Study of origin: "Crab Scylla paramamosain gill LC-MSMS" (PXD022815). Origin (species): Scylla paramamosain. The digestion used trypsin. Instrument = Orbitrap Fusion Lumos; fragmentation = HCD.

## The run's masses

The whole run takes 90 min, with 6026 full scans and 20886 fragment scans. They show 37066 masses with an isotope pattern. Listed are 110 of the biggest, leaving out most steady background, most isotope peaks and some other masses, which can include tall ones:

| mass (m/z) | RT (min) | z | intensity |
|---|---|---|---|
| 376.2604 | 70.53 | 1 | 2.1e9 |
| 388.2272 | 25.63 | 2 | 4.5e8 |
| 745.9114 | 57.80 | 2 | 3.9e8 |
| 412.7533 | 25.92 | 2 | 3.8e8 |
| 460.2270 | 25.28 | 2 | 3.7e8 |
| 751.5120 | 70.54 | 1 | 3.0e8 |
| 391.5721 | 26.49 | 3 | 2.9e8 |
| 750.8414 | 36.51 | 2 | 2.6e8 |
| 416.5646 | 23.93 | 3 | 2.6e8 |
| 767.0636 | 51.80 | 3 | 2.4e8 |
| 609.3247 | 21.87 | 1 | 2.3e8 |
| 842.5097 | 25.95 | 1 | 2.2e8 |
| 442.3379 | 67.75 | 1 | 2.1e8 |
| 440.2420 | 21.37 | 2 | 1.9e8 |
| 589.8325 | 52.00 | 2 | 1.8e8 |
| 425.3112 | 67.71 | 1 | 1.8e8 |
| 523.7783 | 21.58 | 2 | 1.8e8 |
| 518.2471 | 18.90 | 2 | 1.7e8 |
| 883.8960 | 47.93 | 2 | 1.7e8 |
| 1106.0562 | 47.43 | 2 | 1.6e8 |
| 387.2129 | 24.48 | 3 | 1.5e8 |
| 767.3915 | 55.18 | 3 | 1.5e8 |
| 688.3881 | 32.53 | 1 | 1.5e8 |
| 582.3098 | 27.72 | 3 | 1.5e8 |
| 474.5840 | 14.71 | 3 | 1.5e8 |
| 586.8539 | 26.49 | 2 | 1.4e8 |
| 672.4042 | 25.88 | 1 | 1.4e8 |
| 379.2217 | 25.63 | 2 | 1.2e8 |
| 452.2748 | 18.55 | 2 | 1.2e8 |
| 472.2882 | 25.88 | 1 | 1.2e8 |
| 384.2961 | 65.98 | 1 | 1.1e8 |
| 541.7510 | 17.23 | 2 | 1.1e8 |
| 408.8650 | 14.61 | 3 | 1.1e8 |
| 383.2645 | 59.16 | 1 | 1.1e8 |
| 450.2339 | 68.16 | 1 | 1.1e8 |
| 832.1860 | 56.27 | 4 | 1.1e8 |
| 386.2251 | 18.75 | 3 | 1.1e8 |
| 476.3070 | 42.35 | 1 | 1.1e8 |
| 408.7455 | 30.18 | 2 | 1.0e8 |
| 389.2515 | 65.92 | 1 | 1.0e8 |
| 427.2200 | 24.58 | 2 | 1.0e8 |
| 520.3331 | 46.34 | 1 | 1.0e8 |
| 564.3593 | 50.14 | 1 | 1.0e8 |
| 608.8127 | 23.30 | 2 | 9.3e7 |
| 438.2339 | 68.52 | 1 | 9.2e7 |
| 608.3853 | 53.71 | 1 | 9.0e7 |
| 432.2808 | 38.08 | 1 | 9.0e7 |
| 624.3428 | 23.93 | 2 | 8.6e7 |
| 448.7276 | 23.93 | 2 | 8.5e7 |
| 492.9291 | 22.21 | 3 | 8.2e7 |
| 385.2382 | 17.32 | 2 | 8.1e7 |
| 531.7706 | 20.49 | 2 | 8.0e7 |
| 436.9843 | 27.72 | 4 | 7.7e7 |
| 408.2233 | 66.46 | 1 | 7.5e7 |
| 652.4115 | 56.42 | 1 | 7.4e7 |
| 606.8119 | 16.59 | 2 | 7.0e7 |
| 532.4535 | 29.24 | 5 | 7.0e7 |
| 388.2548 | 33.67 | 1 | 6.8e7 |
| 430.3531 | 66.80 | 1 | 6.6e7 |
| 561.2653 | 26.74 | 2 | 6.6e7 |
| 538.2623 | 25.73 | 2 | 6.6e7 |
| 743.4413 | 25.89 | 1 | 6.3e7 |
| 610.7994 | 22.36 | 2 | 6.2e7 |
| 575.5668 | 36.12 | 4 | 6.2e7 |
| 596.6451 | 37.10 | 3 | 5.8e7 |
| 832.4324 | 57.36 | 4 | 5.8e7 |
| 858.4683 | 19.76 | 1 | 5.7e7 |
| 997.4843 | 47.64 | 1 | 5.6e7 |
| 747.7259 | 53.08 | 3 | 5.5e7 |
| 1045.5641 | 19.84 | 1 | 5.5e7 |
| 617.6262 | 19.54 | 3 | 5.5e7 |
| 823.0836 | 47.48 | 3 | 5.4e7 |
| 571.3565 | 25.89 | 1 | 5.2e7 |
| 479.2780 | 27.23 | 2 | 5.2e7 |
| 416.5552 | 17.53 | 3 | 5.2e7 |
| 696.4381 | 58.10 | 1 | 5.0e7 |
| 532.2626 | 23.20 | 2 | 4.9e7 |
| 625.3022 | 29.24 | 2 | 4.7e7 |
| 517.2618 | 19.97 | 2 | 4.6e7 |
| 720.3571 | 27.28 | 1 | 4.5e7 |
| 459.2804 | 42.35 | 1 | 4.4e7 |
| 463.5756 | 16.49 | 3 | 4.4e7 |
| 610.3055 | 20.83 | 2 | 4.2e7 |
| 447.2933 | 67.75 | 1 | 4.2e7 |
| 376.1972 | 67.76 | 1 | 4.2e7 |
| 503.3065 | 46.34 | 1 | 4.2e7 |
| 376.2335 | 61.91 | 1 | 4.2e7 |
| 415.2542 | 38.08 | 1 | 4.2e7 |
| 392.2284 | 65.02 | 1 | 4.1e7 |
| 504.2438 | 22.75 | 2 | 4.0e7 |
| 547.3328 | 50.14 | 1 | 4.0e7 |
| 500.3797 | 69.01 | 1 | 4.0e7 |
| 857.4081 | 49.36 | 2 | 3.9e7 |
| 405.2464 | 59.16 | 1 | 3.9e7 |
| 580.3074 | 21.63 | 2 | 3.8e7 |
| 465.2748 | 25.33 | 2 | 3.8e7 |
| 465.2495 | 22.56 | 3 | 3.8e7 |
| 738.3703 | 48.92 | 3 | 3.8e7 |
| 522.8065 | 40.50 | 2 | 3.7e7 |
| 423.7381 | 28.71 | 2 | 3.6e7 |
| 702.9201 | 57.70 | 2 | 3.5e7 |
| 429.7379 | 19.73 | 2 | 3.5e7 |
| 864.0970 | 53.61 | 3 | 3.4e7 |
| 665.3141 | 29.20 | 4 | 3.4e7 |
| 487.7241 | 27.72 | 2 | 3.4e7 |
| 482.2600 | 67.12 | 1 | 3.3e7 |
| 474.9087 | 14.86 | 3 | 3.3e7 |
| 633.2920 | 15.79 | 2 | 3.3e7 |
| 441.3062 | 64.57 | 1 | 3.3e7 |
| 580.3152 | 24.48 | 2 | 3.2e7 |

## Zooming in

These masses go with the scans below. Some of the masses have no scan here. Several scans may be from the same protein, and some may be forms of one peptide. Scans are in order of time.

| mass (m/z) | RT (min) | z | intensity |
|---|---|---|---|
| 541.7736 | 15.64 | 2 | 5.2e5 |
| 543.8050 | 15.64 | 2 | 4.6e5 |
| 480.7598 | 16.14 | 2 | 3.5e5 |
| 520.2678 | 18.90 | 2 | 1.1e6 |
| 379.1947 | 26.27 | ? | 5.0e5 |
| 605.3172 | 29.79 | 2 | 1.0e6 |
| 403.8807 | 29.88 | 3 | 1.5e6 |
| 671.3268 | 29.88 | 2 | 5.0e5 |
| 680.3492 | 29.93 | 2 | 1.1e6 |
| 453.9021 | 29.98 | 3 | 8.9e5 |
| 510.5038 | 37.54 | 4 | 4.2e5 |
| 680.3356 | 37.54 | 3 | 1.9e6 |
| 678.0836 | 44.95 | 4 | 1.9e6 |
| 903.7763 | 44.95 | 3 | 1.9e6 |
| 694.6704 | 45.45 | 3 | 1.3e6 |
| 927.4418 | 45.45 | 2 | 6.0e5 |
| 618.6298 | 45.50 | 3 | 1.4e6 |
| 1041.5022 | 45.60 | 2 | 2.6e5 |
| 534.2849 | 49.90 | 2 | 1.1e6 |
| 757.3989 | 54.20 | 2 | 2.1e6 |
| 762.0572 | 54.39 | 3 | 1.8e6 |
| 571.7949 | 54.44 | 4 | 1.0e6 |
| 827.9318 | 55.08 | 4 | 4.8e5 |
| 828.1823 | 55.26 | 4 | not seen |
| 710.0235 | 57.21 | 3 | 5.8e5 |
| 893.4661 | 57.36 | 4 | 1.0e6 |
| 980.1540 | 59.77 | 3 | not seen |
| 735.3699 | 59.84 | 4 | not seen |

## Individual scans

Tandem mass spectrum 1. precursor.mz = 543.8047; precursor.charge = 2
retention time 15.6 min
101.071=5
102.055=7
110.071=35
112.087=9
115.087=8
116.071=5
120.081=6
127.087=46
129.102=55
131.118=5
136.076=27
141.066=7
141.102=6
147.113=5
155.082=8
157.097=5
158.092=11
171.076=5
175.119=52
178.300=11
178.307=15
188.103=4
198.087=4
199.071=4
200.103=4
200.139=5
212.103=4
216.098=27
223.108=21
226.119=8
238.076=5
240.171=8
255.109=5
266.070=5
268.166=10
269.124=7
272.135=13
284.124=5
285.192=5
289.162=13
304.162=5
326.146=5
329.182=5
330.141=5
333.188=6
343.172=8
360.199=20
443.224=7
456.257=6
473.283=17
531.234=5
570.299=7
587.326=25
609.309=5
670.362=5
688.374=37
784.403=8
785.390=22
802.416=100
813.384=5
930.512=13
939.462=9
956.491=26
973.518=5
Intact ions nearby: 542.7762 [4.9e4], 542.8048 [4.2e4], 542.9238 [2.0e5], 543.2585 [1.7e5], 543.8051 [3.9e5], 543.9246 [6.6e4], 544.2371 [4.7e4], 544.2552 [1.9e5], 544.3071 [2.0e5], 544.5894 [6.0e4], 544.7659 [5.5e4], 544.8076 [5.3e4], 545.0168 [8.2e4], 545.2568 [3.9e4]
Best candidate: IK(carb)NTNLANR
Certainty: 75%
Other contenders: (carb)-IKNTNLANR (15%)
Source protein: Peptidase S1 domain-containing protein (O3P69_016457, A0AAW0TGC7)
Identified fragments, assuming the first: y1 at 175.119; y2 at 289.162; y3 at 360.199; y4 at 473.283; y5 at 587.326; y6 at 688.374; y7 at 802.416; y8 at 973.518; b2 at 285.192; y1-17 at 158.092; y2-17 at 272.135; y3-17 at 343.172; y4-17 at 456.257; y5-17 at 570.299; y6-18 at 670.362; y7-18 at 784.403; y7-17 at 785.390; y8-17 at 956.491; b2-17 at 268.166; int NT-28 at 188.103; int NT-18 at 198.087; int NT at 216.098; int TNL at 329.182; int NTN at 330.141; int NTNL at 443.224; imm. R-17 at 112.087

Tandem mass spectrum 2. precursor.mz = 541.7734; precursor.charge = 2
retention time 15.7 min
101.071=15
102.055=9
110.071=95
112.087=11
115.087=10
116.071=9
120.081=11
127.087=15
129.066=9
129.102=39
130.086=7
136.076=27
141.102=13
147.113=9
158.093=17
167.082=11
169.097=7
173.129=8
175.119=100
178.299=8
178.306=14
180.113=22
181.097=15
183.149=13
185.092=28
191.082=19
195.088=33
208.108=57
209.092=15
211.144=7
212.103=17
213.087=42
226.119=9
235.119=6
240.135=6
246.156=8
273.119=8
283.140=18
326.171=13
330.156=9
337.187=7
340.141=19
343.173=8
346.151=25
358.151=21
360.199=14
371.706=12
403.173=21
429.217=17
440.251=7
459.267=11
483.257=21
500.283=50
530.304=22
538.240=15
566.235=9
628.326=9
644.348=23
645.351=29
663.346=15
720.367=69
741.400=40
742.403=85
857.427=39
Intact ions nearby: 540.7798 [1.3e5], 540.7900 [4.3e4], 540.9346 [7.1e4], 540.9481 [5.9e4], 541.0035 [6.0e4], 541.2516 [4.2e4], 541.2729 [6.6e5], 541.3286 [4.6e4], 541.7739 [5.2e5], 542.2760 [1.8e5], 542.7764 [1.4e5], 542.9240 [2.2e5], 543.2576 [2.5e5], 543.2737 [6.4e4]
Best candidate: QPHGYPLDR
Certainty: 99%
Source protein: Hemocyanin subunit 1 (A0A0U1ZVT9)
Identified fragments: y1 at 175.119; y4 at 500.283; y5 at 663.346; y6 at 720.367; y7 at 857.427; y7^2+ at 429.217; b2 at 226.119; y1-17 at 158.093; y2-17 at 273.119; y4-17 at 483.257; b2-18 at 208.108; b2-17 at 209.092; b3-17 at 346.151; b4-17 at 403.173; b5-17 at 566.235; a1 at 101.071; int PL-28 at 183.149; int HG at 195.088; int PL at 211.144; int PH at 235.119; int PLD at 326.171; int HGY at 358.151; imm. H at 110.071; imm. R-17 at 112.087; imm. Y at 136.076
Looks chimeric with: GAPDPNAVNAR, charge 2, m/z 541.27; its peaks: b2 at 129.066; y2 at 246.156; y3 at 360.199; y4 at 459.267; y5 at 530.304; y6 at 644.348; y7 at 741.400

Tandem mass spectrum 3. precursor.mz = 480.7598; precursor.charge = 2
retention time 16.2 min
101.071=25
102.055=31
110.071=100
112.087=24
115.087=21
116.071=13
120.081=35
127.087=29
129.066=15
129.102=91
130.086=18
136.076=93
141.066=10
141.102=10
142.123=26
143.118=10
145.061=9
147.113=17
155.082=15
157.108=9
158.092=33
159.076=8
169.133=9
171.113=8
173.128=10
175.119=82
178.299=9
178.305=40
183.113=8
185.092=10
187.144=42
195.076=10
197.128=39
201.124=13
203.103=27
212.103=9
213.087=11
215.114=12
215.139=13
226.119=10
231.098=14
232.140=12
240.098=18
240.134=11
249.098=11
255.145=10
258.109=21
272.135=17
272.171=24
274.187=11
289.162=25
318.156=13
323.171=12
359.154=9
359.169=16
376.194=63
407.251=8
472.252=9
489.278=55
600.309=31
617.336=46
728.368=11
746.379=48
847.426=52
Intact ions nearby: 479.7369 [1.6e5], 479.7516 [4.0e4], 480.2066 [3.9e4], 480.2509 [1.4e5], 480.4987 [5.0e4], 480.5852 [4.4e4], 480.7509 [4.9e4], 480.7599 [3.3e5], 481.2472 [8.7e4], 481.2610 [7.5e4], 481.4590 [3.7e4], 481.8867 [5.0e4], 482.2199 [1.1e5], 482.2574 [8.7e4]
Best candidate: ITEQLSGGR
Certainty: 99%
Source protein: Actin-related protein 3 (O3P69_005606, A0AAW0U8M1)
Identified fragments: y1 at 175.119; y2 at 232.140; y3 at 289.162; y4 at 376.194; y5 at 489.278; y6 at 617.336; y7 at 746.379; y8 at 847.426; b2 at 215.139; y1-18 at 157.108; y1-17 at 158.092; y2-17 at 215.114; y3-17 at 272.135; y4-17 at 359.169; y6-17 at 600.309; y7-18 at 728.368; b2-18 at 197.128; a2 at 187.144; int TEQ at 359.154; imm. Q at 101.071; imm. E at 102.055; imm. R-17 at 112.087

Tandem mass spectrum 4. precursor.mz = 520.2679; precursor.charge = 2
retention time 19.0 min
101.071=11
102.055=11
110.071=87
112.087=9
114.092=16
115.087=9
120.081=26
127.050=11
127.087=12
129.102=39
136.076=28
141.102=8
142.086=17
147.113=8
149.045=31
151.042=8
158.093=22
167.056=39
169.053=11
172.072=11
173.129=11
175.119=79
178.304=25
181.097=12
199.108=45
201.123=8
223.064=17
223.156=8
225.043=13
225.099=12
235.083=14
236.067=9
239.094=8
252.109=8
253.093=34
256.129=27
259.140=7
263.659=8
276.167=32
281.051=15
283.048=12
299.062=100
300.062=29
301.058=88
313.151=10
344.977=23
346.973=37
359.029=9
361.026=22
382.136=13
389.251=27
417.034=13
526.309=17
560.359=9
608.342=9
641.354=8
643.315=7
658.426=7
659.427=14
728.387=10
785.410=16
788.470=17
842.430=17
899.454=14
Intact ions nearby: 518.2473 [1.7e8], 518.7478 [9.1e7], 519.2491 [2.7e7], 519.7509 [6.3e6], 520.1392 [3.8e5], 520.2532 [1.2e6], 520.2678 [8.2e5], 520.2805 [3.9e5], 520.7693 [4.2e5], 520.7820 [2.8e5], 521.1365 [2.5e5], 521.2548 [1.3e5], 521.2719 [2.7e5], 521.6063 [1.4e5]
Best candidate: (fo)-LGGGSNHITR
Certainty: 90%
Source protein: Hemocyanin subunit 1 (A0A0U1ZVT9)
Identified fragments: y1 at 175.119; y2 at 276.167; y3 at 389.251; y4 at 526.309; b1 at 142.086; b2 at 199.108; b3 at 256.129; b4 at 313.151; y1-17 at 158.093; y2-17 at 259.140; b2-18 at 181.097; a1 at 114.092; int GGG at 172.072; imm. H at 110.071; imm. R-17 at 112.087

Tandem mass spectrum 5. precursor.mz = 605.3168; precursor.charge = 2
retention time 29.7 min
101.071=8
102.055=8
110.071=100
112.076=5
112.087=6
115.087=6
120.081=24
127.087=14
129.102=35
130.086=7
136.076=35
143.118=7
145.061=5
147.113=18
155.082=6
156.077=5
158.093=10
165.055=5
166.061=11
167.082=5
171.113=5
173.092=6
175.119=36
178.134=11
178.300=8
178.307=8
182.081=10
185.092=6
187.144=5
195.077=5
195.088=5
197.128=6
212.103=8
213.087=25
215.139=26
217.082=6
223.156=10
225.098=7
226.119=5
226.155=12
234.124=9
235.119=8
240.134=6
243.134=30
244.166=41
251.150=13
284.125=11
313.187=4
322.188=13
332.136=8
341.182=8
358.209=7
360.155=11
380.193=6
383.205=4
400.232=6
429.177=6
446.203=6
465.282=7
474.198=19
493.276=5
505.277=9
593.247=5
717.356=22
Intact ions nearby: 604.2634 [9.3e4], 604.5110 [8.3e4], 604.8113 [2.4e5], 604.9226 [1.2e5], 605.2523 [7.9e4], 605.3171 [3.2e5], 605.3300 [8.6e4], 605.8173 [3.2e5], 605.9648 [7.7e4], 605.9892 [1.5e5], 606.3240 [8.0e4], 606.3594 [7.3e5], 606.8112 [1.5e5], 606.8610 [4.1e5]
Best candidate: IEIHPDFNPK
Certainty: 99%
Source protein: Peptidase S1 domain-containing protein (O3P69_016457, A0AAW0TGC7)
Identified fragments: y1 at 147.113; y2 at 244.166; y3 at 358.209; y4 at 505.277; y6 at 717.356; b2 at 243.134; b4 at 493.276; y1-18 at 129.102; y1-17 at 130.086; y2-18 at 226.155; y3-17 at 341.182; a2 at 215.139; a4 at 465.282; int PDF at 360.155; int EIH at 380.193; int PDFN at 474.198; imm. E at 102.055; imm. H at 110.071; imm. F at 120.081

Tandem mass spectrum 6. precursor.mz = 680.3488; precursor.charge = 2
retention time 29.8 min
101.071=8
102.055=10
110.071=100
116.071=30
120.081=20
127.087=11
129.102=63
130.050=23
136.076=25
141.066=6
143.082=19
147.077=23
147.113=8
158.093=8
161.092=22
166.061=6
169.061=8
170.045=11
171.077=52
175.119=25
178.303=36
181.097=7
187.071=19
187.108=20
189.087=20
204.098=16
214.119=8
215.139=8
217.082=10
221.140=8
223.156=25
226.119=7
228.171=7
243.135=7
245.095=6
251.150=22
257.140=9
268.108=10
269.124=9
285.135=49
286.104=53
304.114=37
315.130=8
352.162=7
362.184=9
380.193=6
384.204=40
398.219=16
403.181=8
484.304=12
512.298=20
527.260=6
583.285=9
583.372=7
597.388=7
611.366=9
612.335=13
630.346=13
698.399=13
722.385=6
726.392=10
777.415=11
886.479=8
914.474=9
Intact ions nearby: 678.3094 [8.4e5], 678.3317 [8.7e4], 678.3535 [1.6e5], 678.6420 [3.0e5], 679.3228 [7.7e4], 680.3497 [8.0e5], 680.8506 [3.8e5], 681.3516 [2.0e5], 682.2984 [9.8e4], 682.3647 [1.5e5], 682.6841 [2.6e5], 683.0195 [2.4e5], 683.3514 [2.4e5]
Best candidate: STDVKVFHIEGQ
Certainty: 99%
Source protein: Hemocyanin subunit 1 (A0A0U1ZVT9)
Identified fragments: y1 at 147.077; y2 at 204.098; y5 at 583.285; b2 at 189.087; b3 at 304.114; b4 at 403.181; b6 at 630.346; b7 at 777.415; b8 at 914.474; y1-17 at 130.050; y2-17 at 187.071; y3-18 at 315.130; b2-18 at 171.077; b3-18 at 286.104; b6-18 at 612.335; a2 at 161.092; a8 at 886.479; int IE-28 at 215.139; int TD at 217.082; int HI-28 at 223.156; int VK at 228.171; int IE at 243.135; int HI at 251.150; int FH-28 at 257.140; int FH at 285.135; int HIE-18 at 362.184; int HIE at 380.193; int VFH at 384.204; int FHI at 398.219; int KVFH at 512.298; int FHIE at 527.260; imm. Q at 101.071; imm. E at 102.055; imm. H at 110.071; imm. F at 120.081

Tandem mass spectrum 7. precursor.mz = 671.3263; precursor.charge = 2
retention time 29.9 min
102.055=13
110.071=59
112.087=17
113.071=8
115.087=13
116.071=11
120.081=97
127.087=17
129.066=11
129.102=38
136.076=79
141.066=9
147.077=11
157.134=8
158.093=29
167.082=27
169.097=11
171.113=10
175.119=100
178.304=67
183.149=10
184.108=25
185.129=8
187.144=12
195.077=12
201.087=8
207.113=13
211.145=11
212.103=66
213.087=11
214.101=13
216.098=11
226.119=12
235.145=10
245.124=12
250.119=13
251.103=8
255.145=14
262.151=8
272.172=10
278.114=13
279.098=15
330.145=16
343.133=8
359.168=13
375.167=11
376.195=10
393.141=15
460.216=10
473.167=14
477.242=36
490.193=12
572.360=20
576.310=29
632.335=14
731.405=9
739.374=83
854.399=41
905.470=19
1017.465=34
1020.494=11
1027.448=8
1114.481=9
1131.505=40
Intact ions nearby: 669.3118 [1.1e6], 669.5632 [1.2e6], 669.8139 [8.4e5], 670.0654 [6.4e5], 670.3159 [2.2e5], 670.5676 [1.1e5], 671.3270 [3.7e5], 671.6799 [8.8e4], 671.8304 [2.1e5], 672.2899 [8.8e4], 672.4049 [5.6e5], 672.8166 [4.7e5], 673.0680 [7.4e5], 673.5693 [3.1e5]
Best candidate: IPNYDYVTNSR
Certainty: 99%
Source protein: uridine/cytidine kinase (O3P69_013380, A0AAW0U1C7)
Identified fragments: y1 at 175.119; y2 at 262.151; y3 at 376.195; y4 at 477.242; y5 at 576.310; y6 at 739.374; y7 at 854.399; y8 at 1017.465; y9 at 1131.505; b2 at 211.145; y1-17 at 158.093; y2-17 at 245.124; y3-17 at 359.168; y4-17 at 460.216; y9-17 at 1114.481; a2 at 183.149; int PNY at 375.167; int NYD at 393.141; int PNYD at 490.193; imm. R-17 at 112.087; imm. Y at 136.076

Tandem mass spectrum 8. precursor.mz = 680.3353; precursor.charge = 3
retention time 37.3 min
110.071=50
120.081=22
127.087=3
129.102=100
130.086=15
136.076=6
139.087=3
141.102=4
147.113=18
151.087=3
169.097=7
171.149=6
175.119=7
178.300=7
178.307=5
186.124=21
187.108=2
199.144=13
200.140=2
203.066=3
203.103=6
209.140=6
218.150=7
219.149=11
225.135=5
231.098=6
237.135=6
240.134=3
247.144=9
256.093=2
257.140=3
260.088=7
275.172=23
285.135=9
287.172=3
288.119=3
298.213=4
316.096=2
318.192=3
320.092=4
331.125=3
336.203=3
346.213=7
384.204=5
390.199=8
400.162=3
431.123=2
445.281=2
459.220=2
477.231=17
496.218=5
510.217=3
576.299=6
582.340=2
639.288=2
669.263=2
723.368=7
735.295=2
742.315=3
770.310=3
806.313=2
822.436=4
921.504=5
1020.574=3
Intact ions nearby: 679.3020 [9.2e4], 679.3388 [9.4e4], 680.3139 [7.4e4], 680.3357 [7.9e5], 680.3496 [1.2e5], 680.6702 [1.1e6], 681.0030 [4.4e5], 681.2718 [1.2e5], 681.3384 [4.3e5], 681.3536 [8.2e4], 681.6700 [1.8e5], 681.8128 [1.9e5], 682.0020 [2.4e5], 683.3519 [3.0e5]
Best candidate: GKTEGM(ox)DFHVVVFVSDGAK
Certainty: 99%
Source protein: Hemocyanin subunit 1 (A0A0U1ZVT9)
Identified fragments: y1 at 147.113; y2 at 218.150; y3 at 275.172; y4 at 390.199; y5 at 477.231; y6 at 576.299; y7 at 723.368; y8 at 822.436; y9 at 921.504; y10 at 1020.574; b2 at 186.124; b3 at 287.172; b7 at 735.295; b9^2+ at 510.217; y1-18 at 129.102; y1-17 at 130.086; y2-18 at 200.140; y5-18 at 459.220; b2-17 at 169.097; int VV-28 at 171.149; int VS at 187.108; int VV at 199.144; int SD at 203.066; int TE-28 at 203.103; int HV-28 at 209.140; int VF-28 at 219.149; int TE at 231.098; int HV at 237.135; int VF at 247.144; int FH-28 at 257.140; int SDG at 260.088; int FH at 285.135; int TEG at 288.119; int VVV at 298.213; int GM(ox)D at 320.092; int SDGA at 331.125; int HVV at 336.203; int VVF at 346.213; int FHV at 384.204; int DFH at 400.162; int VVVF at 445.281; imm. H at 110.071; imm. F at 120.081

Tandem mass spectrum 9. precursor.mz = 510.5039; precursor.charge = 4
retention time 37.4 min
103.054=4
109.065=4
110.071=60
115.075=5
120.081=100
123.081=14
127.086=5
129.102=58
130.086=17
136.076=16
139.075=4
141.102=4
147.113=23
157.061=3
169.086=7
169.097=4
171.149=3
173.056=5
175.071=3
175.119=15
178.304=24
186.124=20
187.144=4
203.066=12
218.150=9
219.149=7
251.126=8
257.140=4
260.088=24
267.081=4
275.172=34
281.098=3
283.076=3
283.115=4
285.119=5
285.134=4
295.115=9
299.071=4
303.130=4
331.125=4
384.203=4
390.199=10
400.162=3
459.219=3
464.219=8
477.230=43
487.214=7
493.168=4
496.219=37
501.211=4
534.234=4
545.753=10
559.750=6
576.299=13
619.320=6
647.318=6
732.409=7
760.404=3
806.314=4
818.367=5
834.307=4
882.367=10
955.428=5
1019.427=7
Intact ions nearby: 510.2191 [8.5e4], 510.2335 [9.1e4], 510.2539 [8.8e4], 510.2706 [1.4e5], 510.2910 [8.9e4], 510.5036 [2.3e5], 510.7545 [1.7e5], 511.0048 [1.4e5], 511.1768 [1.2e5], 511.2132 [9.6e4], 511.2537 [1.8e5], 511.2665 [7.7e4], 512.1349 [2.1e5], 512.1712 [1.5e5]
Same neutral mass as scan 8, at another charge and at about the same time. The peaks in common include that scan's b2, y1, y2, y3, y4, y5 and y6.
Best candidate: GKTEGM(ox)DFHVVVFVSDGAK
Certainty: 99%
Source protein: Hemocyanin subunit 1 (A0A0U1ZVT9)
Identified fragments: y1 at 147.113; y2 at 218.150; y3 at 275.172; y4 at 390.199; y5 at 477.230; y6 at 576.299; b2 at 186.124; b8 at 882.367; b9 at 1019.427; b10^2+ at 559.750; y1-18 at 129.102; y1-17 at 130.086; y5-18 at 459.219; b2-17 at 169.097; b8-64 at 818.367; b9-64 at 955.428; b9-18^2+ at 501.211; int DG at 173.056; int SD-28 at 175.071; int SD at 203.066; int FH-28 at 257.140; int SDG at 260.088; int FH at 285.134; int SDGA at 331.125; int FHV at 384.203; int DFH at 400.162; imm. H at 110.071; imm. F at 120.081

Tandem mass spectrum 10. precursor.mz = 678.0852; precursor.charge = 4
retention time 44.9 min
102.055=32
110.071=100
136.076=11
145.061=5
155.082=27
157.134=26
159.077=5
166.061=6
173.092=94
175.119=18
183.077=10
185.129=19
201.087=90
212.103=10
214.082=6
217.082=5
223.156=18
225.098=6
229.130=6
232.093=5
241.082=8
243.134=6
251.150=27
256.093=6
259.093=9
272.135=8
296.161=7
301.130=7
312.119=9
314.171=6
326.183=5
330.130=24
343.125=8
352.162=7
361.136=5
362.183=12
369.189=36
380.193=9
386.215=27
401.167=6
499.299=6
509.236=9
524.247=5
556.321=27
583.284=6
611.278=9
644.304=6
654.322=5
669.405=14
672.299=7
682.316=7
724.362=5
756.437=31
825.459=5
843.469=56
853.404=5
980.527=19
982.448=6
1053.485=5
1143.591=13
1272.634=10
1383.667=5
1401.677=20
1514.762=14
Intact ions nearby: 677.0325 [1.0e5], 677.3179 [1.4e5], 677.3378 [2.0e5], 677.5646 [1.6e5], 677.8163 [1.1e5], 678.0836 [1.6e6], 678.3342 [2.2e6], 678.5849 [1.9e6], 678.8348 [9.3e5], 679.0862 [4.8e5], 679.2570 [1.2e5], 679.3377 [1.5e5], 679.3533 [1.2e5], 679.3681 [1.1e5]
Best candidate: AEEALASGSELHLEEYHSSLGLPNR
Certainty: 99%
Source protein: Hemocyanin subunit 1 (A0A0U1ZVT9)
Identified fragments: y1 at 175.119; y3 at 386.215; y4 at 499.299; y5 at 556.321; y6 at 669.405; y7 at 756.437; y8 at 843.469; y9 at 980.527; y10 at 1143.591; y11 at 1272.634; y12 at 1401.677; y13 at 1514.762; b2 at 201.087; b3 at 330.130; b4 at 401.167; y2-17 at 272.135; y3-17 at 369.189; y8-18 at 825.459; y12-18 at 1383.667; b2-18 at 183.077; b3-18 at 312.119; a2 at 173.092; int SG at 145.061; int AL-28 at 157.134; int AS at 159.077; int AL at 185.129; int PN at 212.103; int SGS-18 at 214.082; int SE at 217.082; int LH-28 at 223.156; int HS at 225.098; int SGS at 232.093; int EE-18 at 241.082; int EL at 243.134; int LH at 251.150; int EE at 259.093; int EAL-18 at 296.161; int YH at 301.130; int EAL at 314.171; int SGSE at 361.136; int ELH-18 at 362.183; int ELH at 380.193; int HLEE at 509.236; imm. E at 102.055; imm. H at 110.071; imm. Y at 136.076

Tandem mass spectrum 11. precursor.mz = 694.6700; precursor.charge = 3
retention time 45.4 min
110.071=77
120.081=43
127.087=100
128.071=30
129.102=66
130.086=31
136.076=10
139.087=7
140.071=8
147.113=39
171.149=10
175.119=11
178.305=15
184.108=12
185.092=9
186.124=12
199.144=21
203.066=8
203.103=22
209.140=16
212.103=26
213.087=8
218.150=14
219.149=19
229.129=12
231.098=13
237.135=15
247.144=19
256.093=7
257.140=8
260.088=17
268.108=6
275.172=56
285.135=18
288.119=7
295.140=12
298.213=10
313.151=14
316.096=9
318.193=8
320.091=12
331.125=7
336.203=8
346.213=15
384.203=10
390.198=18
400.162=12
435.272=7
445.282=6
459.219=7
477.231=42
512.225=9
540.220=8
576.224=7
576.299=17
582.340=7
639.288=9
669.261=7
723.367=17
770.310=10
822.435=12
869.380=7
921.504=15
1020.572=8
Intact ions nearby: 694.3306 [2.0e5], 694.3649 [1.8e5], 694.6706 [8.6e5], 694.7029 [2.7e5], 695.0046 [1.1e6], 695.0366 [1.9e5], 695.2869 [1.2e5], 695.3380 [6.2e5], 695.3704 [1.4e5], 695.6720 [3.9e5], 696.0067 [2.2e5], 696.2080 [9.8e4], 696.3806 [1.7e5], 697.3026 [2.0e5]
Against scan 9, the neutral mass is about 43.00 Da heavier. Shared peaks include scan 9's y1, y2, y3, y4, y5 and y6. Shifted by that mass: scan 9's b2 to 229.129.
Best candidate: GK(carb)TEGM(ox)DFHVVVFVSDGAK
Certainty: 85%
Other contenders: (carb)-GKTEGM(ox)DFHVVVFVSDGAK (5%)
Source protein: Hemocyanin subunit 1 (A0A0U1ZVT9)
Identified fragments, assuming the first: y1 at 147.113; y2 at 218.150; y3 at 275.172; y4 at 390.198; y5 at 477.231; y6 at 576.299; y7 at 723.367; y8 at 822.435; y9 at 921.504; y10 at 1020.572; b2 at 229.129; b4 at 459.219; y1-18 at 129.102; y1-17 at 130.086; b2-17 at 212.103; b3-17 at 313.151; int SDG at 260.088; int TEG at 288.119; int VVV at 298.213; int GM(ox)D at 320.091; int SDGA at 331.125; int HVV at 336.203; int VVF at 346.213; int FHV at 384.203; int DFH at 400.162; int HVVV at 435.272; int VVVF at 445.282; imm. H at 110.071; imm. F at 120.081

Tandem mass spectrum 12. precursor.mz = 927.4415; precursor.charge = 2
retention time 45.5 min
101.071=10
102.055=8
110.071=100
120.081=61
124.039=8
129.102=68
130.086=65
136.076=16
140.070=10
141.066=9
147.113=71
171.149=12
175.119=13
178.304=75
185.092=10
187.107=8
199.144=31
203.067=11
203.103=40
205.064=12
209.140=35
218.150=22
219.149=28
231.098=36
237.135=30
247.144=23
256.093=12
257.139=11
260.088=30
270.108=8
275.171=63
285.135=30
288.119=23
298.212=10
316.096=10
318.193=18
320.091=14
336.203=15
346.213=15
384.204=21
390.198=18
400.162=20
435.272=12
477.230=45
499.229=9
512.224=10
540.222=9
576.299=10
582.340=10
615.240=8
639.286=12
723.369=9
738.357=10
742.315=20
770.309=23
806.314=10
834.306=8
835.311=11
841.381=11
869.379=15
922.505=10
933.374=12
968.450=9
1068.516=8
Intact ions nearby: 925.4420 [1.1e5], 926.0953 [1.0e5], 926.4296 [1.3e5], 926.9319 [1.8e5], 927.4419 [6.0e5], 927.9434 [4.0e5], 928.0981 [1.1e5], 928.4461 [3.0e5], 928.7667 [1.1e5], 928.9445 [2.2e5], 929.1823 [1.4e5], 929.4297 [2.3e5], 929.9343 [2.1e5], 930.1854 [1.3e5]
Relative to scan 8, the neutral mass is about 185.12 Da lighter. Shared peaks include scan 8's y1, y2, y3, y4, y5, y6 and y7.
Best candidate: TEGM(ox)DFHVVVFVSDGAK
Certainty: 99%
Source protein: Hemocyanin subunit 1 (A0A0U1ZVT9)
Identified fragments: y1 at 147.113; y2 at 218.150; y3 at 275.171; y4 at 390.198; y5 at 477.230; y6 at 576.299; y7 at 723.369; b2 at 231.098; b3 at 288.119; b7 at 834.306; b8 at 933.374; y1-18 at 129.102; y1-17 at 130.086; b3-18 at 270.108; b7-64 at 770.309; b8-64 at 869.379; b9-64 at 968.450; a2 at 203.103; a7 at 806.314; int VV-28 at 171.149; int VS at 187.107; int VV at 199.144; int SD at 203.067; int GM(ox) at 205.064; int HV-28 at 209.140; int VF-28 at 219.149; int HV at 237.135; int VF at 247.144; int FH-28 at 257.139; int SDG at 260.088; int FH at 285.135; int VVV at 298.212; int GM(ox)D at 320.091; int HVV at 336.203; int VVF at 346.213; int FHV at 384.204; int DFH at 400.162; int HVVV at 435.272; int DFHV at 499.229; imm. E at 102.055; imm. H at 110.071; imm. F at 120.081

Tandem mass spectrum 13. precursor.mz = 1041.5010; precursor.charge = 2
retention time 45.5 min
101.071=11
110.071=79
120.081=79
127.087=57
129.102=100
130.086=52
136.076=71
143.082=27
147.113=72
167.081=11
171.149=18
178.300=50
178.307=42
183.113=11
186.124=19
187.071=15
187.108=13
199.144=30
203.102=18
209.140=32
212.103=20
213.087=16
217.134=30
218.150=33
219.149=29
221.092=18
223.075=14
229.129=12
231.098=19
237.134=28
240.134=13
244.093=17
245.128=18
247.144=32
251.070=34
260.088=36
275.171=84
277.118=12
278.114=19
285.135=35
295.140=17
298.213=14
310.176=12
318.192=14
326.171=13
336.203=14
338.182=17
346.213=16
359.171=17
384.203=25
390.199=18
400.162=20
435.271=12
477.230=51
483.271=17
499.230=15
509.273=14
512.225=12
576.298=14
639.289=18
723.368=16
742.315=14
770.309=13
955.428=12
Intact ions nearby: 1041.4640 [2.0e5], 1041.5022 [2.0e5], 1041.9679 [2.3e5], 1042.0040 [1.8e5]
Best candidate: GK(carb)TEGM(ox)DFHVVVFVSDGAK
Certainty: 35%
Source protein: Hemocyanin subunit 1 (A0A0U1ZVT9), if the peptide is right
Identified fragments: y1 at 147.113; y2 at 218.150; y3 at 275.171; y4 at 390.199; y5 at 477.230; y6 at 576.298; y7 at 723.368; b2 at 229.129; y1-18 at 129.102; y1-17 at 130.086; b2-17 at 212.103; int DGA at 244.093; int SDG at 260.088; int VVV at 298.213; int HVV at 336.203; int VVF at 346.213; int FHV at 384.203; int DFH at 400.162; int HVVV at 435.271; int FHVV at 483.271; int DFHV at 499.230; imm. H at 110.071; imm. F at 120.081

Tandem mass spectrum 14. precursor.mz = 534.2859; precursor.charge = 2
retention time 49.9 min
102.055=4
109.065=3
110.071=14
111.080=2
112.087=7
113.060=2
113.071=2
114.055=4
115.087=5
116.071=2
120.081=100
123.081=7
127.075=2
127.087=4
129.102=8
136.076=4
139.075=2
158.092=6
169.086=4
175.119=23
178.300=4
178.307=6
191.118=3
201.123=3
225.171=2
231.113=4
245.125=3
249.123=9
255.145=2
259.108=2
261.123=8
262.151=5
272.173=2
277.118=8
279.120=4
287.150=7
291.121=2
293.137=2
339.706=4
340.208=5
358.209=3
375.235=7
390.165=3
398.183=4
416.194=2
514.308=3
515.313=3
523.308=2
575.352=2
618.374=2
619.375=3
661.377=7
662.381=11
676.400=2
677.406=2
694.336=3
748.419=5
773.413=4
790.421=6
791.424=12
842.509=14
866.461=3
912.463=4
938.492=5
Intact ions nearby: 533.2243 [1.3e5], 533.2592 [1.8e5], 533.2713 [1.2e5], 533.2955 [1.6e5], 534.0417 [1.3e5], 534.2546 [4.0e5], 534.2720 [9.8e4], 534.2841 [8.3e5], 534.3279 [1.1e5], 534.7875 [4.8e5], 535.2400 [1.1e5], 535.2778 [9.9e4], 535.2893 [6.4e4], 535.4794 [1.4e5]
Best candidate: (ac)-AFEFRLSR
Certainty: 99%
Source protein: Uncharacterized protein (D2DT20)
Identified fragments: y1 at 175.119; y2 at 262.151; y3 at 375.235; y5^2+ at 339.706; b1 at 114.055; b2 at 261.123; b3 at 390.165; y1-17 at 158.092; y2-17 at 245.125; y3-17 at 358.209; y4-17 at 514.308; y5-17 at 661.377; y6-17 at 790.421; int LS at 201.123; int FE-28 at 249.123; int FE-18 at 259.108; int FE at 277.118; imm. E at 102.055; imm. R-17 at 112.087; imm. F at 120.081

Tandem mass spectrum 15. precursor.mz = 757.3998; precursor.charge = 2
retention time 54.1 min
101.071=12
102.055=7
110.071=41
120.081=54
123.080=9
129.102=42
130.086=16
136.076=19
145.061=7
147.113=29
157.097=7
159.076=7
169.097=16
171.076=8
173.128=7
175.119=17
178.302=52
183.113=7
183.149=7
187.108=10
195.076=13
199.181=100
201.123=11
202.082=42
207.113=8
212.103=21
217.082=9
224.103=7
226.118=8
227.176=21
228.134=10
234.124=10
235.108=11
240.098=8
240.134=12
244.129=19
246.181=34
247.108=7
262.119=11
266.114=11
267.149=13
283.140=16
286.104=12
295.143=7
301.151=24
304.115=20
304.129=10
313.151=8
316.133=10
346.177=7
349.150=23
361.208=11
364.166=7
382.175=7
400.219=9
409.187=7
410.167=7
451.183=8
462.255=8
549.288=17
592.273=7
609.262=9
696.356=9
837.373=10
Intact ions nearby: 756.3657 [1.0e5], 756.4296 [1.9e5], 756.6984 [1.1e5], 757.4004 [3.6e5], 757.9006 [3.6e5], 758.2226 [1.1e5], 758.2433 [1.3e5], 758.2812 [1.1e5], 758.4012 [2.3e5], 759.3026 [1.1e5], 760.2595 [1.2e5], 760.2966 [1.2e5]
Best candidate: IISGVSNFFSTDVK
Certainty: 99%
Source protein: Hemocyanin subunit 1 (A0A0U1ZVT9)
Identified fragments: y1 at 147.113; y2 at 246.181; y3 at 361.208; y4 at 462.255; y5 at 549.288; y6 at 696.356; b2 at 227.176; y1-18 at 129.102; y1-17 at 130.086; a2 at 199.181; int SGV-18 at 226.118; int SGV at 244.129; int VSN-18 at 283.140; int STD-18 at 286.104; int VSN at 301.151; int STD at 304.115; int SNF at 349.150; int FFS-18 at 364.166; int FFS at 382.175; int NFF at 409.187; int FSTD at 451.183; imm. F at 120.081

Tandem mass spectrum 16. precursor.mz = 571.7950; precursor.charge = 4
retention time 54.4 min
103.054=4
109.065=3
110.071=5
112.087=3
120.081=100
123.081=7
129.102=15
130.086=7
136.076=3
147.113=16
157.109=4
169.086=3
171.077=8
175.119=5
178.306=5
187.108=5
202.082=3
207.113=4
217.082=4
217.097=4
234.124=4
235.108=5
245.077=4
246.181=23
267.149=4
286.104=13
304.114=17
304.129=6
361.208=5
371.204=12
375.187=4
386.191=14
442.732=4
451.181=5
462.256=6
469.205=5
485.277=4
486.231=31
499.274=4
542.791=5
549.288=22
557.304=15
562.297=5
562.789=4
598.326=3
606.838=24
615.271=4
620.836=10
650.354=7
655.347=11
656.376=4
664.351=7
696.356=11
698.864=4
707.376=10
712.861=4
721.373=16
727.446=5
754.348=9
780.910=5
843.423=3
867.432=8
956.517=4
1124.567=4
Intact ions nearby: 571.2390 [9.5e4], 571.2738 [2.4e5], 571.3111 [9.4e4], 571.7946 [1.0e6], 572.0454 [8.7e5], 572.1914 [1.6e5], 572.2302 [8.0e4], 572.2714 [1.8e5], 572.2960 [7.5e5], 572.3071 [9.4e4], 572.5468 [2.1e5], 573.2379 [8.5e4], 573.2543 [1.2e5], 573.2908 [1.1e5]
Against scan 15, this peptide measures about 770.37 Da heavier. Recurring here: that scan's y1, y2, y3, y4, y5 and y6.
Best candidate: RVDDERIISGVSNFFSTDVK
Certainty: 99%
Source protein: Hemocyanin subunit 1 (A0A0U1ZVT9)
Identified fragments: y1 at 147.113; y2 at 246.181; y3 at 361.208; y4 at 462.256; y5 at 549.288; y6 at 696.356; y7 at 843.423; y15^3+ at 557.304; b3 at 371.204; b4 at 486.231; b5 at 615.271; b6^2+ at 386.191; b7^2+ at 442.732; b8^2+ at 499.274; b9^2+ at 542.791; b11^2+ at 620.836; b12^2+ at 664.351; b13^2+ at 721.373; y1-18 at 129.102; y1-17 at 130.086; b2-17^2+ at 120.081; b4-17 at 469.205; b4-17^2+ at 235.108; b6-17 at 754.348; b7-17 at 867.432; b10-17 at 1124.567; b10-18^2+ at 562.297; b10-17^2+ at 562.789; b12-18^2+ at 655.347; b13-17^2+ at 712.861; int VS at 187.108; int SN at 202.082; int TD at 217.082; int DE at 245.077; int STD-18 at 286.104; int STD at 304.114; int FSTD at 451.181; imm. R-17 at 112.087

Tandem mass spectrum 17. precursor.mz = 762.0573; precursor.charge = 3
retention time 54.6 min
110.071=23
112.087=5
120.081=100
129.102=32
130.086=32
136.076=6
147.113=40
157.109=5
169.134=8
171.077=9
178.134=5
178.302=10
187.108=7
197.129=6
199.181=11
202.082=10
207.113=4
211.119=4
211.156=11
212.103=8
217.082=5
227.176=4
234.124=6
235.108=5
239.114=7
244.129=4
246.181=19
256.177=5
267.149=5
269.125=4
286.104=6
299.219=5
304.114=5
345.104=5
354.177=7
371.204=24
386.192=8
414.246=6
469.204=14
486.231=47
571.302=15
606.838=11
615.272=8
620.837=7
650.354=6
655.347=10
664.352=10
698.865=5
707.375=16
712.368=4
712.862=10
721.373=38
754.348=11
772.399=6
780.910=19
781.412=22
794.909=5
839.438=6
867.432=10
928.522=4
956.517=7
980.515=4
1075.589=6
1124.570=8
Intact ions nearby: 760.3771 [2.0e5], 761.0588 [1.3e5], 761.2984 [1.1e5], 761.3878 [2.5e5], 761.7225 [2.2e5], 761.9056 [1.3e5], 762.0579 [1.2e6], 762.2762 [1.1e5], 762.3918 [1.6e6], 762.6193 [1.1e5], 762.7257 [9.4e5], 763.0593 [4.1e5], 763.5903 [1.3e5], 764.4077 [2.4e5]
The same neutral mass as scan 16, at another charge and at about the same time. Recurring here: that scan's b4, b5, b6^2+, b11^2+, b12^2+, b13^2+, y1 and y2.
Best candidate: RVDDERIISGVSNFFSTDVK
Certainty: 99%
Source protein: Hemocyanin subunit 1 (A0A0U1ZVT9)
Identified fragments: y1 at 147.113; y2 at 246.181; b2 at 256.177; b3 at 371.204; b4 at 486.231; b5 at 615.272; b6^2+ at 386.192; b10^2+ at 571.302; b11^2+ at 620.837; b12^2+ at 664.352; b13^2+ at 721.373; b14^2+ at 794.909; y1-18 at 129.102; y1-17 at 130.086; b2-17^2+ at 120.081; b3-17 at 354.177; b4-17 at 469.204; b4-17^2+ at 235.108; b6-17 at 754.348; b7-17 at 867.432; b8-17 at 980.515; b10-17 at 1124.570; b12-18^2+ at 655.347; b13-18^2+ at 712.368; b13-17^2+ at 712.862; int VS at 187.108; int II-28 at 199.181; int SN at 202.082; int TD at 217.082; int II at 227.176; int SGV at 244.129; int STD-18 at 286.104; int STD at 304.114; imm. R-17 at 112.087

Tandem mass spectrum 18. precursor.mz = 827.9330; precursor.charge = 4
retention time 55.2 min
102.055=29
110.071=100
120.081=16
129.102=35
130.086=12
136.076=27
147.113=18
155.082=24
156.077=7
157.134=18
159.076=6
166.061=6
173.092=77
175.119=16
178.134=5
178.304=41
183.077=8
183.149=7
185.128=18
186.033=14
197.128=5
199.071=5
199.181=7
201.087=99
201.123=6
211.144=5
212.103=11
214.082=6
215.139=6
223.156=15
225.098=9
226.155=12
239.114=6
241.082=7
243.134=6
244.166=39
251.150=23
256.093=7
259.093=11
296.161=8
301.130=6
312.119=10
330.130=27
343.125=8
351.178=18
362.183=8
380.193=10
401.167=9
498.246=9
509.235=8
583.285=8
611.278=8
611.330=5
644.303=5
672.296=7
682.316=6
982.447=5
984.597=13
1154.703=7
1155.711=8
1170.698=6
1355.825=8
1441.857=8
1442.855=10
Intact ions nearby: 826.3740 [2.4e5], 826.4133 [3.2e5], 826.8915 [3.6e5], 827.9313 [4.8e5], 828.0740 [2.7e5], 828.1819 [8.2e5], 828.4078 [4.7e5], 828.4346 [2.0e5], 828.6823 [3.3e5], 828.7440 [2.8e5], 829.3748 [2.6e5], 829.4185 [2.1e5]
Best candidate: AEEALASGSELHLEEYHSSLGLPNRFLLPK as its M+1 isotope
Certainty: 90%
Source protein: Hemocyanin subunit 1 (A0A0U1ZVT9)
Identified fragments: y1 at 147.113; y2 at 244.166; y8 at 984.597; y10 at 1154.703; y13 at 1441.857; b2 at 201.087; b3 at 330.130; b4 at 401.167; y1-18 at 129.102; y1-17 at 130.086; y2-18 at 226.155; b2-18 at 183.077; b3-18 at 312.119; a2 at 173.092; int AL-28 at 157.134; int AS at 159.076; int LP-28 at 183.149; int AL at 185.128; int SL at 201.123; int LP at 211.144; int PN at 212.103; int EL-28 at 215.139; int LH-28 at 223.156; int HS at 225.098; int EE-18 at 241.082; int EL at 243.134; int LH at 251.150; int EE at 259.093; int YH at 301.130; int ELH-18 at 362.183; int ELH at 380.193; int HLEE at 509.235; imm. E at 102.055; imm. H at 110.071; imm. F at 120.081; imm. Y at 136.076; y10 isotope at 1155.711; y13 isotope at 1442.855

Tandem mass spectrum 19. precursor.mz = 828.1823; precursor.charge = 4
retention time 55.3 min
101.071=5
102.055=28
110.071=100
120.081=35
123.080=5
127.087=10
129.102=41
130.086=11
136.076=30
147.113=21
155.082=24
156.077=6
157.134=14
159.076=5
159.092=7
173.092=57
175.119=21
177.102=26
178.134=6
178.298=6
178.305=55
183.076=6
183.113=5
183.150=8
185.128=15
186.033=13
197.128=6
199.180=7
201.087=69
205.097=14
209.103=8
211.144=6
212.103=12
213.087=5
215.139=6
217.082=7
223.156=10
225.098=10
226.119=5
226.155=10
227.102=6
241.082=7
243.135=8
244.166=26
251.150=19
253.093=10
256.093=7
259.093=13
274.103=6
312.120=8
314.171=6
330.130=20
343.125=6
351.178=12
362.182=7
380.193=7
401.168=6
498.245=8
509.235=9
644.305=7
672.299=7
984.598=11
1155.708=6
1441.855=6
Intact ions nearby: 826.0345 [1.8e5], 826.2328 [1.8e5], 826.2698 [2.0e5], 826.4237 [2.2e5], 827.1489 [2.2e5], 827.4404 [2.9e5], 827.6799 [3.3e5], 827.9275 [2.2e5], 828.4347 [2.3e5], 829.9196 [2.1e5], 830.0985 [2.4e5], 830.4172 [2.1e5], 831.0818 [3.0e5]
Best candidate: AEEALASGSELHLEEYHSSLGLPNRFLLPK as its M+2 isotope
Certainty: 60%
Source protein: Hemocyanin subunit 1 (A0A0U1ZVT9), if the peptide is right
Identified fragments: y1 at 147.113; y2 at 244.166; y8 at 984.598; y13 at 1441.855; b2 at 201.087; b3 at 330.130; b4 at 401.168; y1-18 at 129.102; y1-17 at 130.086; y2-18 at 226.155; b2-18 at 183.076; b3-18 at 312.120; a2 at 173.092; int AL-28 at 157.134; int AS at 159.076; int LP-28 at 183.150; int AL at 185.128; int LP at 211.144; int PN at 212.103; int EL-28 at 215.139; int SE at 217.082; int LH-28 at 223.156; int HS at 225.098; int EE-18 at 241.082; int EL at 243.135; int LH at 251.150; int GSE-18 at 256.093; int EE at 259.093; int GSE at 274.103; int EAL at 314.171; int ELH-18 at 362.182; int ELH at 380.193; int HLEE at 509.235; imm. E at 102.055; imm. H at 110.071; imm. F at 120.081; imm. Y at 136.076

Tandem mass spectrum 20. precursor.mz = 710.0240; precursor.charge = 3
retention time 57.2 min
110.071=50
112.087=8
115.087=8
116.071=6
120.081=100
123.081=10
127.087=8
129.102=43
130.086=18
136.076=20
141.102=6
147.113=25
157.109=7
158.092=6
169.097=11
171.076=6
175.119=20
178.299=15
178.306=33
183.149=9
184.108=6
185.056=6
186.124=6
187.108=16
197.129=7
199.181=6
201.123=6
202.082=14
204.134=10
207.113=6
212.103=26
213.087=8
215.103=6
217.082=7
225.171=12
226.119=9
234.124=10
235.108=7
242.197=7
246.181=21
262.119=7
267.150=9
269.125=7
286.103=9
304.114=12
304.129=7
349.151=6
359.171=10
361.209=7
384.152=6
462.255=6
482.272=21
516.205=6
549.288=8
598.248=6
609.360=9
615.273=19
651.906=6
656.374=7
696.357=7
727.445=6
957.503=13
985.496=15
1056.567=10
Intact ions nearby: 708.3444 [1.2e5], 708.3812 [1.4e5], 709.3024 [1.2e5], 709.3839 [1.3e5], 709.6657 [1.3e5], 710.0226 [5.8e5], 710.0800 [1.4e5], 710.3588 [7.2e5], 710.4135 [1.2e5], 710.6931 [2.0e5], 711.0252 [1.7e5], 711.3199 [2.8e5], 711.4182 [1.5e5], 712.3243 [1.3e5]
Relative to scan 17, the neutral mass is about 156.10 Da lighter. Shared peaks include that scan's y1 and y2. Shifted by that mass: that scan's b3 to 215.103 (b2 here).
Best candidate: VDDERIISGVSNFFSTDVK
Certainty: 99%
Source protein: Hemocyanin subunit 1 (A0A0U1ZVT9)
Identified fragments: y1 at 147.113; y2 at 246.181; y3 at 361.209; y4 at 462.255; y5 at 549.288; y6 at 696.357; b2 at 215.103; b5 at 615.273; b9 at 985.496; y1-18 at 129.102; y1-17 at 130.086; b5-17 at 598.248; a2 at 187.108; a9 at 957.503; int STD-18 at 286.103; int STD at 304.114; int SNF at 349.151; int DDER at 516.205; imm. R-17 at 112.087; imm. F at 120.081

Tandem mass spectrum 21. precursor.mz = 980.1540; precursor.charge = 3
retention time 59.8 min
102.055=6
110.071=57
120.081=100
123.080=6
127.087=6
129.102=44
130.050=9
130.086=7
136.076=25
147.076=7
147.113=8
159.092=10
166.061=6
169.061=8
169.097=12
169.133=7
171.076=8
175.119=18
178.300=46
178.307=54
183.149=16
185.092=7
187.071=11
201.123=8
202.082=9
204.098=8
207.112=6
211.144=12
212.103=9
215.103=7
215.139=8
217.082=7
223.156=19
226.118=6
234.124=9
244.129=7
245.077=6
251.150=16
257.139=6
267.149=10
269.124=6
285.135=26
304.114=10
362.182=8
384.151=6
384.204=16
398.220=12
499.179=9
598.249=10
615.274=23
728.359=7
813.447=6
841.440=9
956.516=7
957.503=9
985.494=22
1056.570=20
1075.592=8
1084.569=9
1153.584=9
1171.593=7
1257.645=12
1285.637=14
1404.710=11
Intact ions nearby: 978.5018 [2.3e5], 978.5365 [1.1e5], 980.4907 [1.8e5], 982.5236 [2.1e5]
Against scan 20, the neutral mass is about 810.39 Da heavier. The peaks in common include scan 20's b2, b5 and b9.
Best candidate: VDDERIISGVSNFFSTDVKVFHIEGQ
Certainty: 90%
Source protein: Hemocyanin subunit 1 (A0A0U1ZVT9)
Identified fragments: y1 at 147.076; y2 at 204.098; b2 at 215.103; b5 at 615.274; b6 at 728.359; b7 at 841.440; b9 at 985.494; b10 at 1084.569; b11 at 1171.593; b12 at 1285.637; y1-17 at 130.050; y2-17 at 187.071; b5-17 at 598.249; b11-18 at 1153.584; a7 at 813.447; a9 at 957.503; a10 at 1056.570; a12 at 1257.645; int SGV-18 at 226.118; int SGV at 244.129; int STD at 304.114; int VFH at 384.204; int FHI at 398.220; imm. E at 102.055; imm. H at 110.071; imm. F at 120.081

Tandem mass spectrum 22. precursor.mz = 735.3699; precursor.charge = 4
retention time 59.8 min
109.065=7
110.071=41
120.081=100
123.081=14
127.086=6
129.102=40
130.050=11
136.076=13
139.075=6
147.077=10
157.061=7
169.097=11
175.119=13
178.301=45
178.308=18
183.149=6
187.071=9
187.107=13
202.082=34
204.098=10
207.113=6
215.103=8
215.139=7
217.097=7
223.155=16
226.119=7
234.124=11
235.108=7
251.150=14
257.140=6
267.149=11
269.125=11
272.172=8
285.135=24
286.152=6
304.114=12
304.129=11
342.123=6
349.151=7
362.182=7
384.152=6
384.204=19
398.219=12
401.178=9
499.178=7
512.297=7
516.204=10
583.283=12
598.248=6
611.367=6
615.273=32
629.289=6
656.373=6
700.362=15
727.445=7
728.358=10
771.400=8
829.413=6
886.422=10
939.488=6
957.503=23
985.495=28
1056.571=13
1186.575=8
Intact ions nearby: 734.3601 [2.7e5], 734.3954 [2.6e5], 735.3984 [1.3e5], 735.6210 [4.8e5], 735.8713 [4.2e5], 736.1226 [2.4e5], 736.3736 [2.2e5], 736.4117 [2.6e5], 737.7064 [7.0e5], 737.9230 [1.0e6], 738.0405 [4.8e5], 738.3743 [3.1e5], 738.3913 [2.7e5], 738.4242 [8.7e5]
Same neutral mass as scan 21, in a different charge state and at about the same time. Shared peaks include scan 21's b2, b5, b6, b9, y1 and y2.
Best candidate: VDDERIISGVSNFFSTDVKVFHIEGQ
Certainty: 90%
Source protein: Hemocyanin subunit 1 (A0A0U1ZVT9)
Identified fragments: y1 at 147.077; y2 at 204.098; y5 at 583.283; y7 at 829.413; b2 at 215.103; b5 at 615.273; b6 at 728.358; b9 at 985.495; y1-17 at 130.050; y2-17 at 187.071; b5-17 at 598.248; a2 at 187.107; a6 at 700.362; a9 at 957.503; int STD at 304.114; int SNF at 349.151; int VFH at 384.204; int FHI at 398.219; int DER at 401.178; int KVFH at 512.297; int DDER at 516.204; imm. H at 110.071; imm. F at 120.081

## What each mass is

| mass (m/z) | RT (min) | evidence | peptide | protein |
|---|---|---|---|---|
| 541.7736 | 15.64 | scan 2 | QPHGYPLDR | Hemocyanin subunit 1 (A0A0U1ZVT9) |
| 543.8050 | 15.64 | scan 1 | IK(carb)NTNLANR (site uncertain) | Peptidase S1 domain-containing protein (A0AAW0TGC7) |
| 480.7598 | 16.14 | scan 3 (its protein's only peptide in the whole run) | ITEQLSGGR | Actin-related protein 3 (A0AAW0U8M1) (rests on one peptide) |
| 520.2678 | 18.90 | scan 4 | (fo)-LGGGSNHITR | Hemocyanin subunit 1 (A0A0U1ZVT9) |
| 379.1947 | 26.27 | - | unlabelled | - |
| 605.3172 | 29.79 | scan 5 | IEIHPDFNPK | Peptidase S1 domain-containing protein (A0AAW0TGC7) |
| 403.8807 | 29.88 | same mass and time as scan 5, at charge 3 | IEIHPDFNPK | Peptidase S1 domain-containing protein (A0AAW0TGC7) |
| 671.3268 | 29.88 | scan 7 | IPNYDYVTNSR | uridine/cytidine kinase (A0AAW0U1C7) |
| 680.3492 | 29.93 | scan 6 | STDVKVFHIEGQ | Hemocyanin subunit 1 (A0A0U1ZVT9) |
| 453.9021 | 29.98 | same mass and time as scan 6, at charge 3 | STDVKVFHIEGQ | Hemocyanin subunit 1 (A0A0U1ZVT9) |
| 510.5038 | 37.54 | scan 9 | GKTEGM(ox)DFHVVVFVSDGAK | Hemocyanin subunit 1 (A0A0U1ZVT9) |
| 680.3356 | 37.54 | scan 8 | GKTEGM(ox)DFHVVVFVSDGAK | Hemocyanin subunit 1 (A0A0U1ZVT9) |
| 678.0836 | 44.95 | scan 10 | AEEALASGSELHLEEYHSSLGLPNR | Hemocyanin subunit 1 (A0A0U1ZVT9) |
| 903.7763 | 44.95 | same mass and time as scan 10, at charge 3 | AEEALASGSELHLEEYHSSLGLPNR | Hemocyanin subunit 1 (A0A0U1ZVT9) |
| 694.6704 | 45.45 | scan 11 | GK(carb)TEGM(ox)DFHVVVFVSDGAK (site uncertain) | Hemocyanin subunit 1 (A0A0U1ZVT9) |
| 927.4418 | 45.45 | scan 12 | TEGM(ox)DFHVVVFVSDGAK | Hemocyanin subunit 1 (A0A0U1ZVT9) |
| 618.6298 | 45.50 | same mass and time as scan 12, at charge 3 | TEGM(ox)DFHVVVFVSDGAK | Hemocyanin subunit 1 (A0A0U1ZVT9) |
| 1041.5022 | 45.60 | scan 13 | GK(carb)TEGM(ox)DFHVVVFVSDGAK (only a guess) | Hemocyanin subunit 1 (A0A0U1ZVT9), if the peptide is right |
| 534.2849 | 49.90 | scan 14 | (ac)-AFEFRLSR | Uncharacterized protein (D2DT20) |
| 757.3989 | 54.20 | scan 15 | IISGVSNFFSTDVK | Hemocyanin subunit 1 (A0A0U1ZVT9) |
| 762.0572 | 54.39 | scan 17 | RVDDERIISGVSNFFSTDVK | Hemocyanin subunit 1 (A0A0U1ZVT9) |
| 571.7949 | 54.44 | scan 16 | RVDDERIISGVSNFFSTDVK | Hemocyanin subunit 1 (A0A0U1ZVT9) |
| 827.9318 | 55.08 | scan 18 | AEEALASGSELHLEEYHSSLGLPNRFLLPK as its M+1 isotope | Hemocyanin subunit 1 (A0A0U1ZVT9) |
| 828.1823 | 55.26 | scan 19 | AEEALASGSELHLEEYHSSLGLPNRFLLPK as its M+2 isotope (uncertain) | Hemocyanin subunit 1 (A0A0U1ZVT9), if the peptide is right |
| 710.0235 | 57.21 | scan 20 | VDDERIISGVSNFFSTDVK | Hemocyanin subunit 1 (A0A0U1ZVT9) |
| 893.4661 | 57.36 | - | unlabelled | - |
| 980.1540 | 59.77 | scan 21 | VDDERIISGVSNFFSTDVKVFHIEGQ | Hemocyanin subunit 1 (A0A0U1ZVT9) |
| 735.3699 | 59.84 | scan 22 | VDDERIISGVSNFFSTDVKVFHIEGQ | Hemocyanin subunit 1 (A0A0U1ZVT9) |

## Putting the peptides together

- Scans 1 and 5: 2 peptides of Peptidase S1 domain-containing protein (O3P69_016457, A0AAW0TGC7). These scans cover residues 500-508 and 581-590 of its 762 residues.
- Scans 2, 4, 6, 8, 9, 10, 11, 12, 15, 16, 17, 18, 20, 21 and 22: 11 peptides of Hemocyanin subunit 1 (A0A0U1ZVT9). These scans cover residues 535-544, 566-614 and 641-676 of its 676 residues. Scans 13 and 19 may belong here too.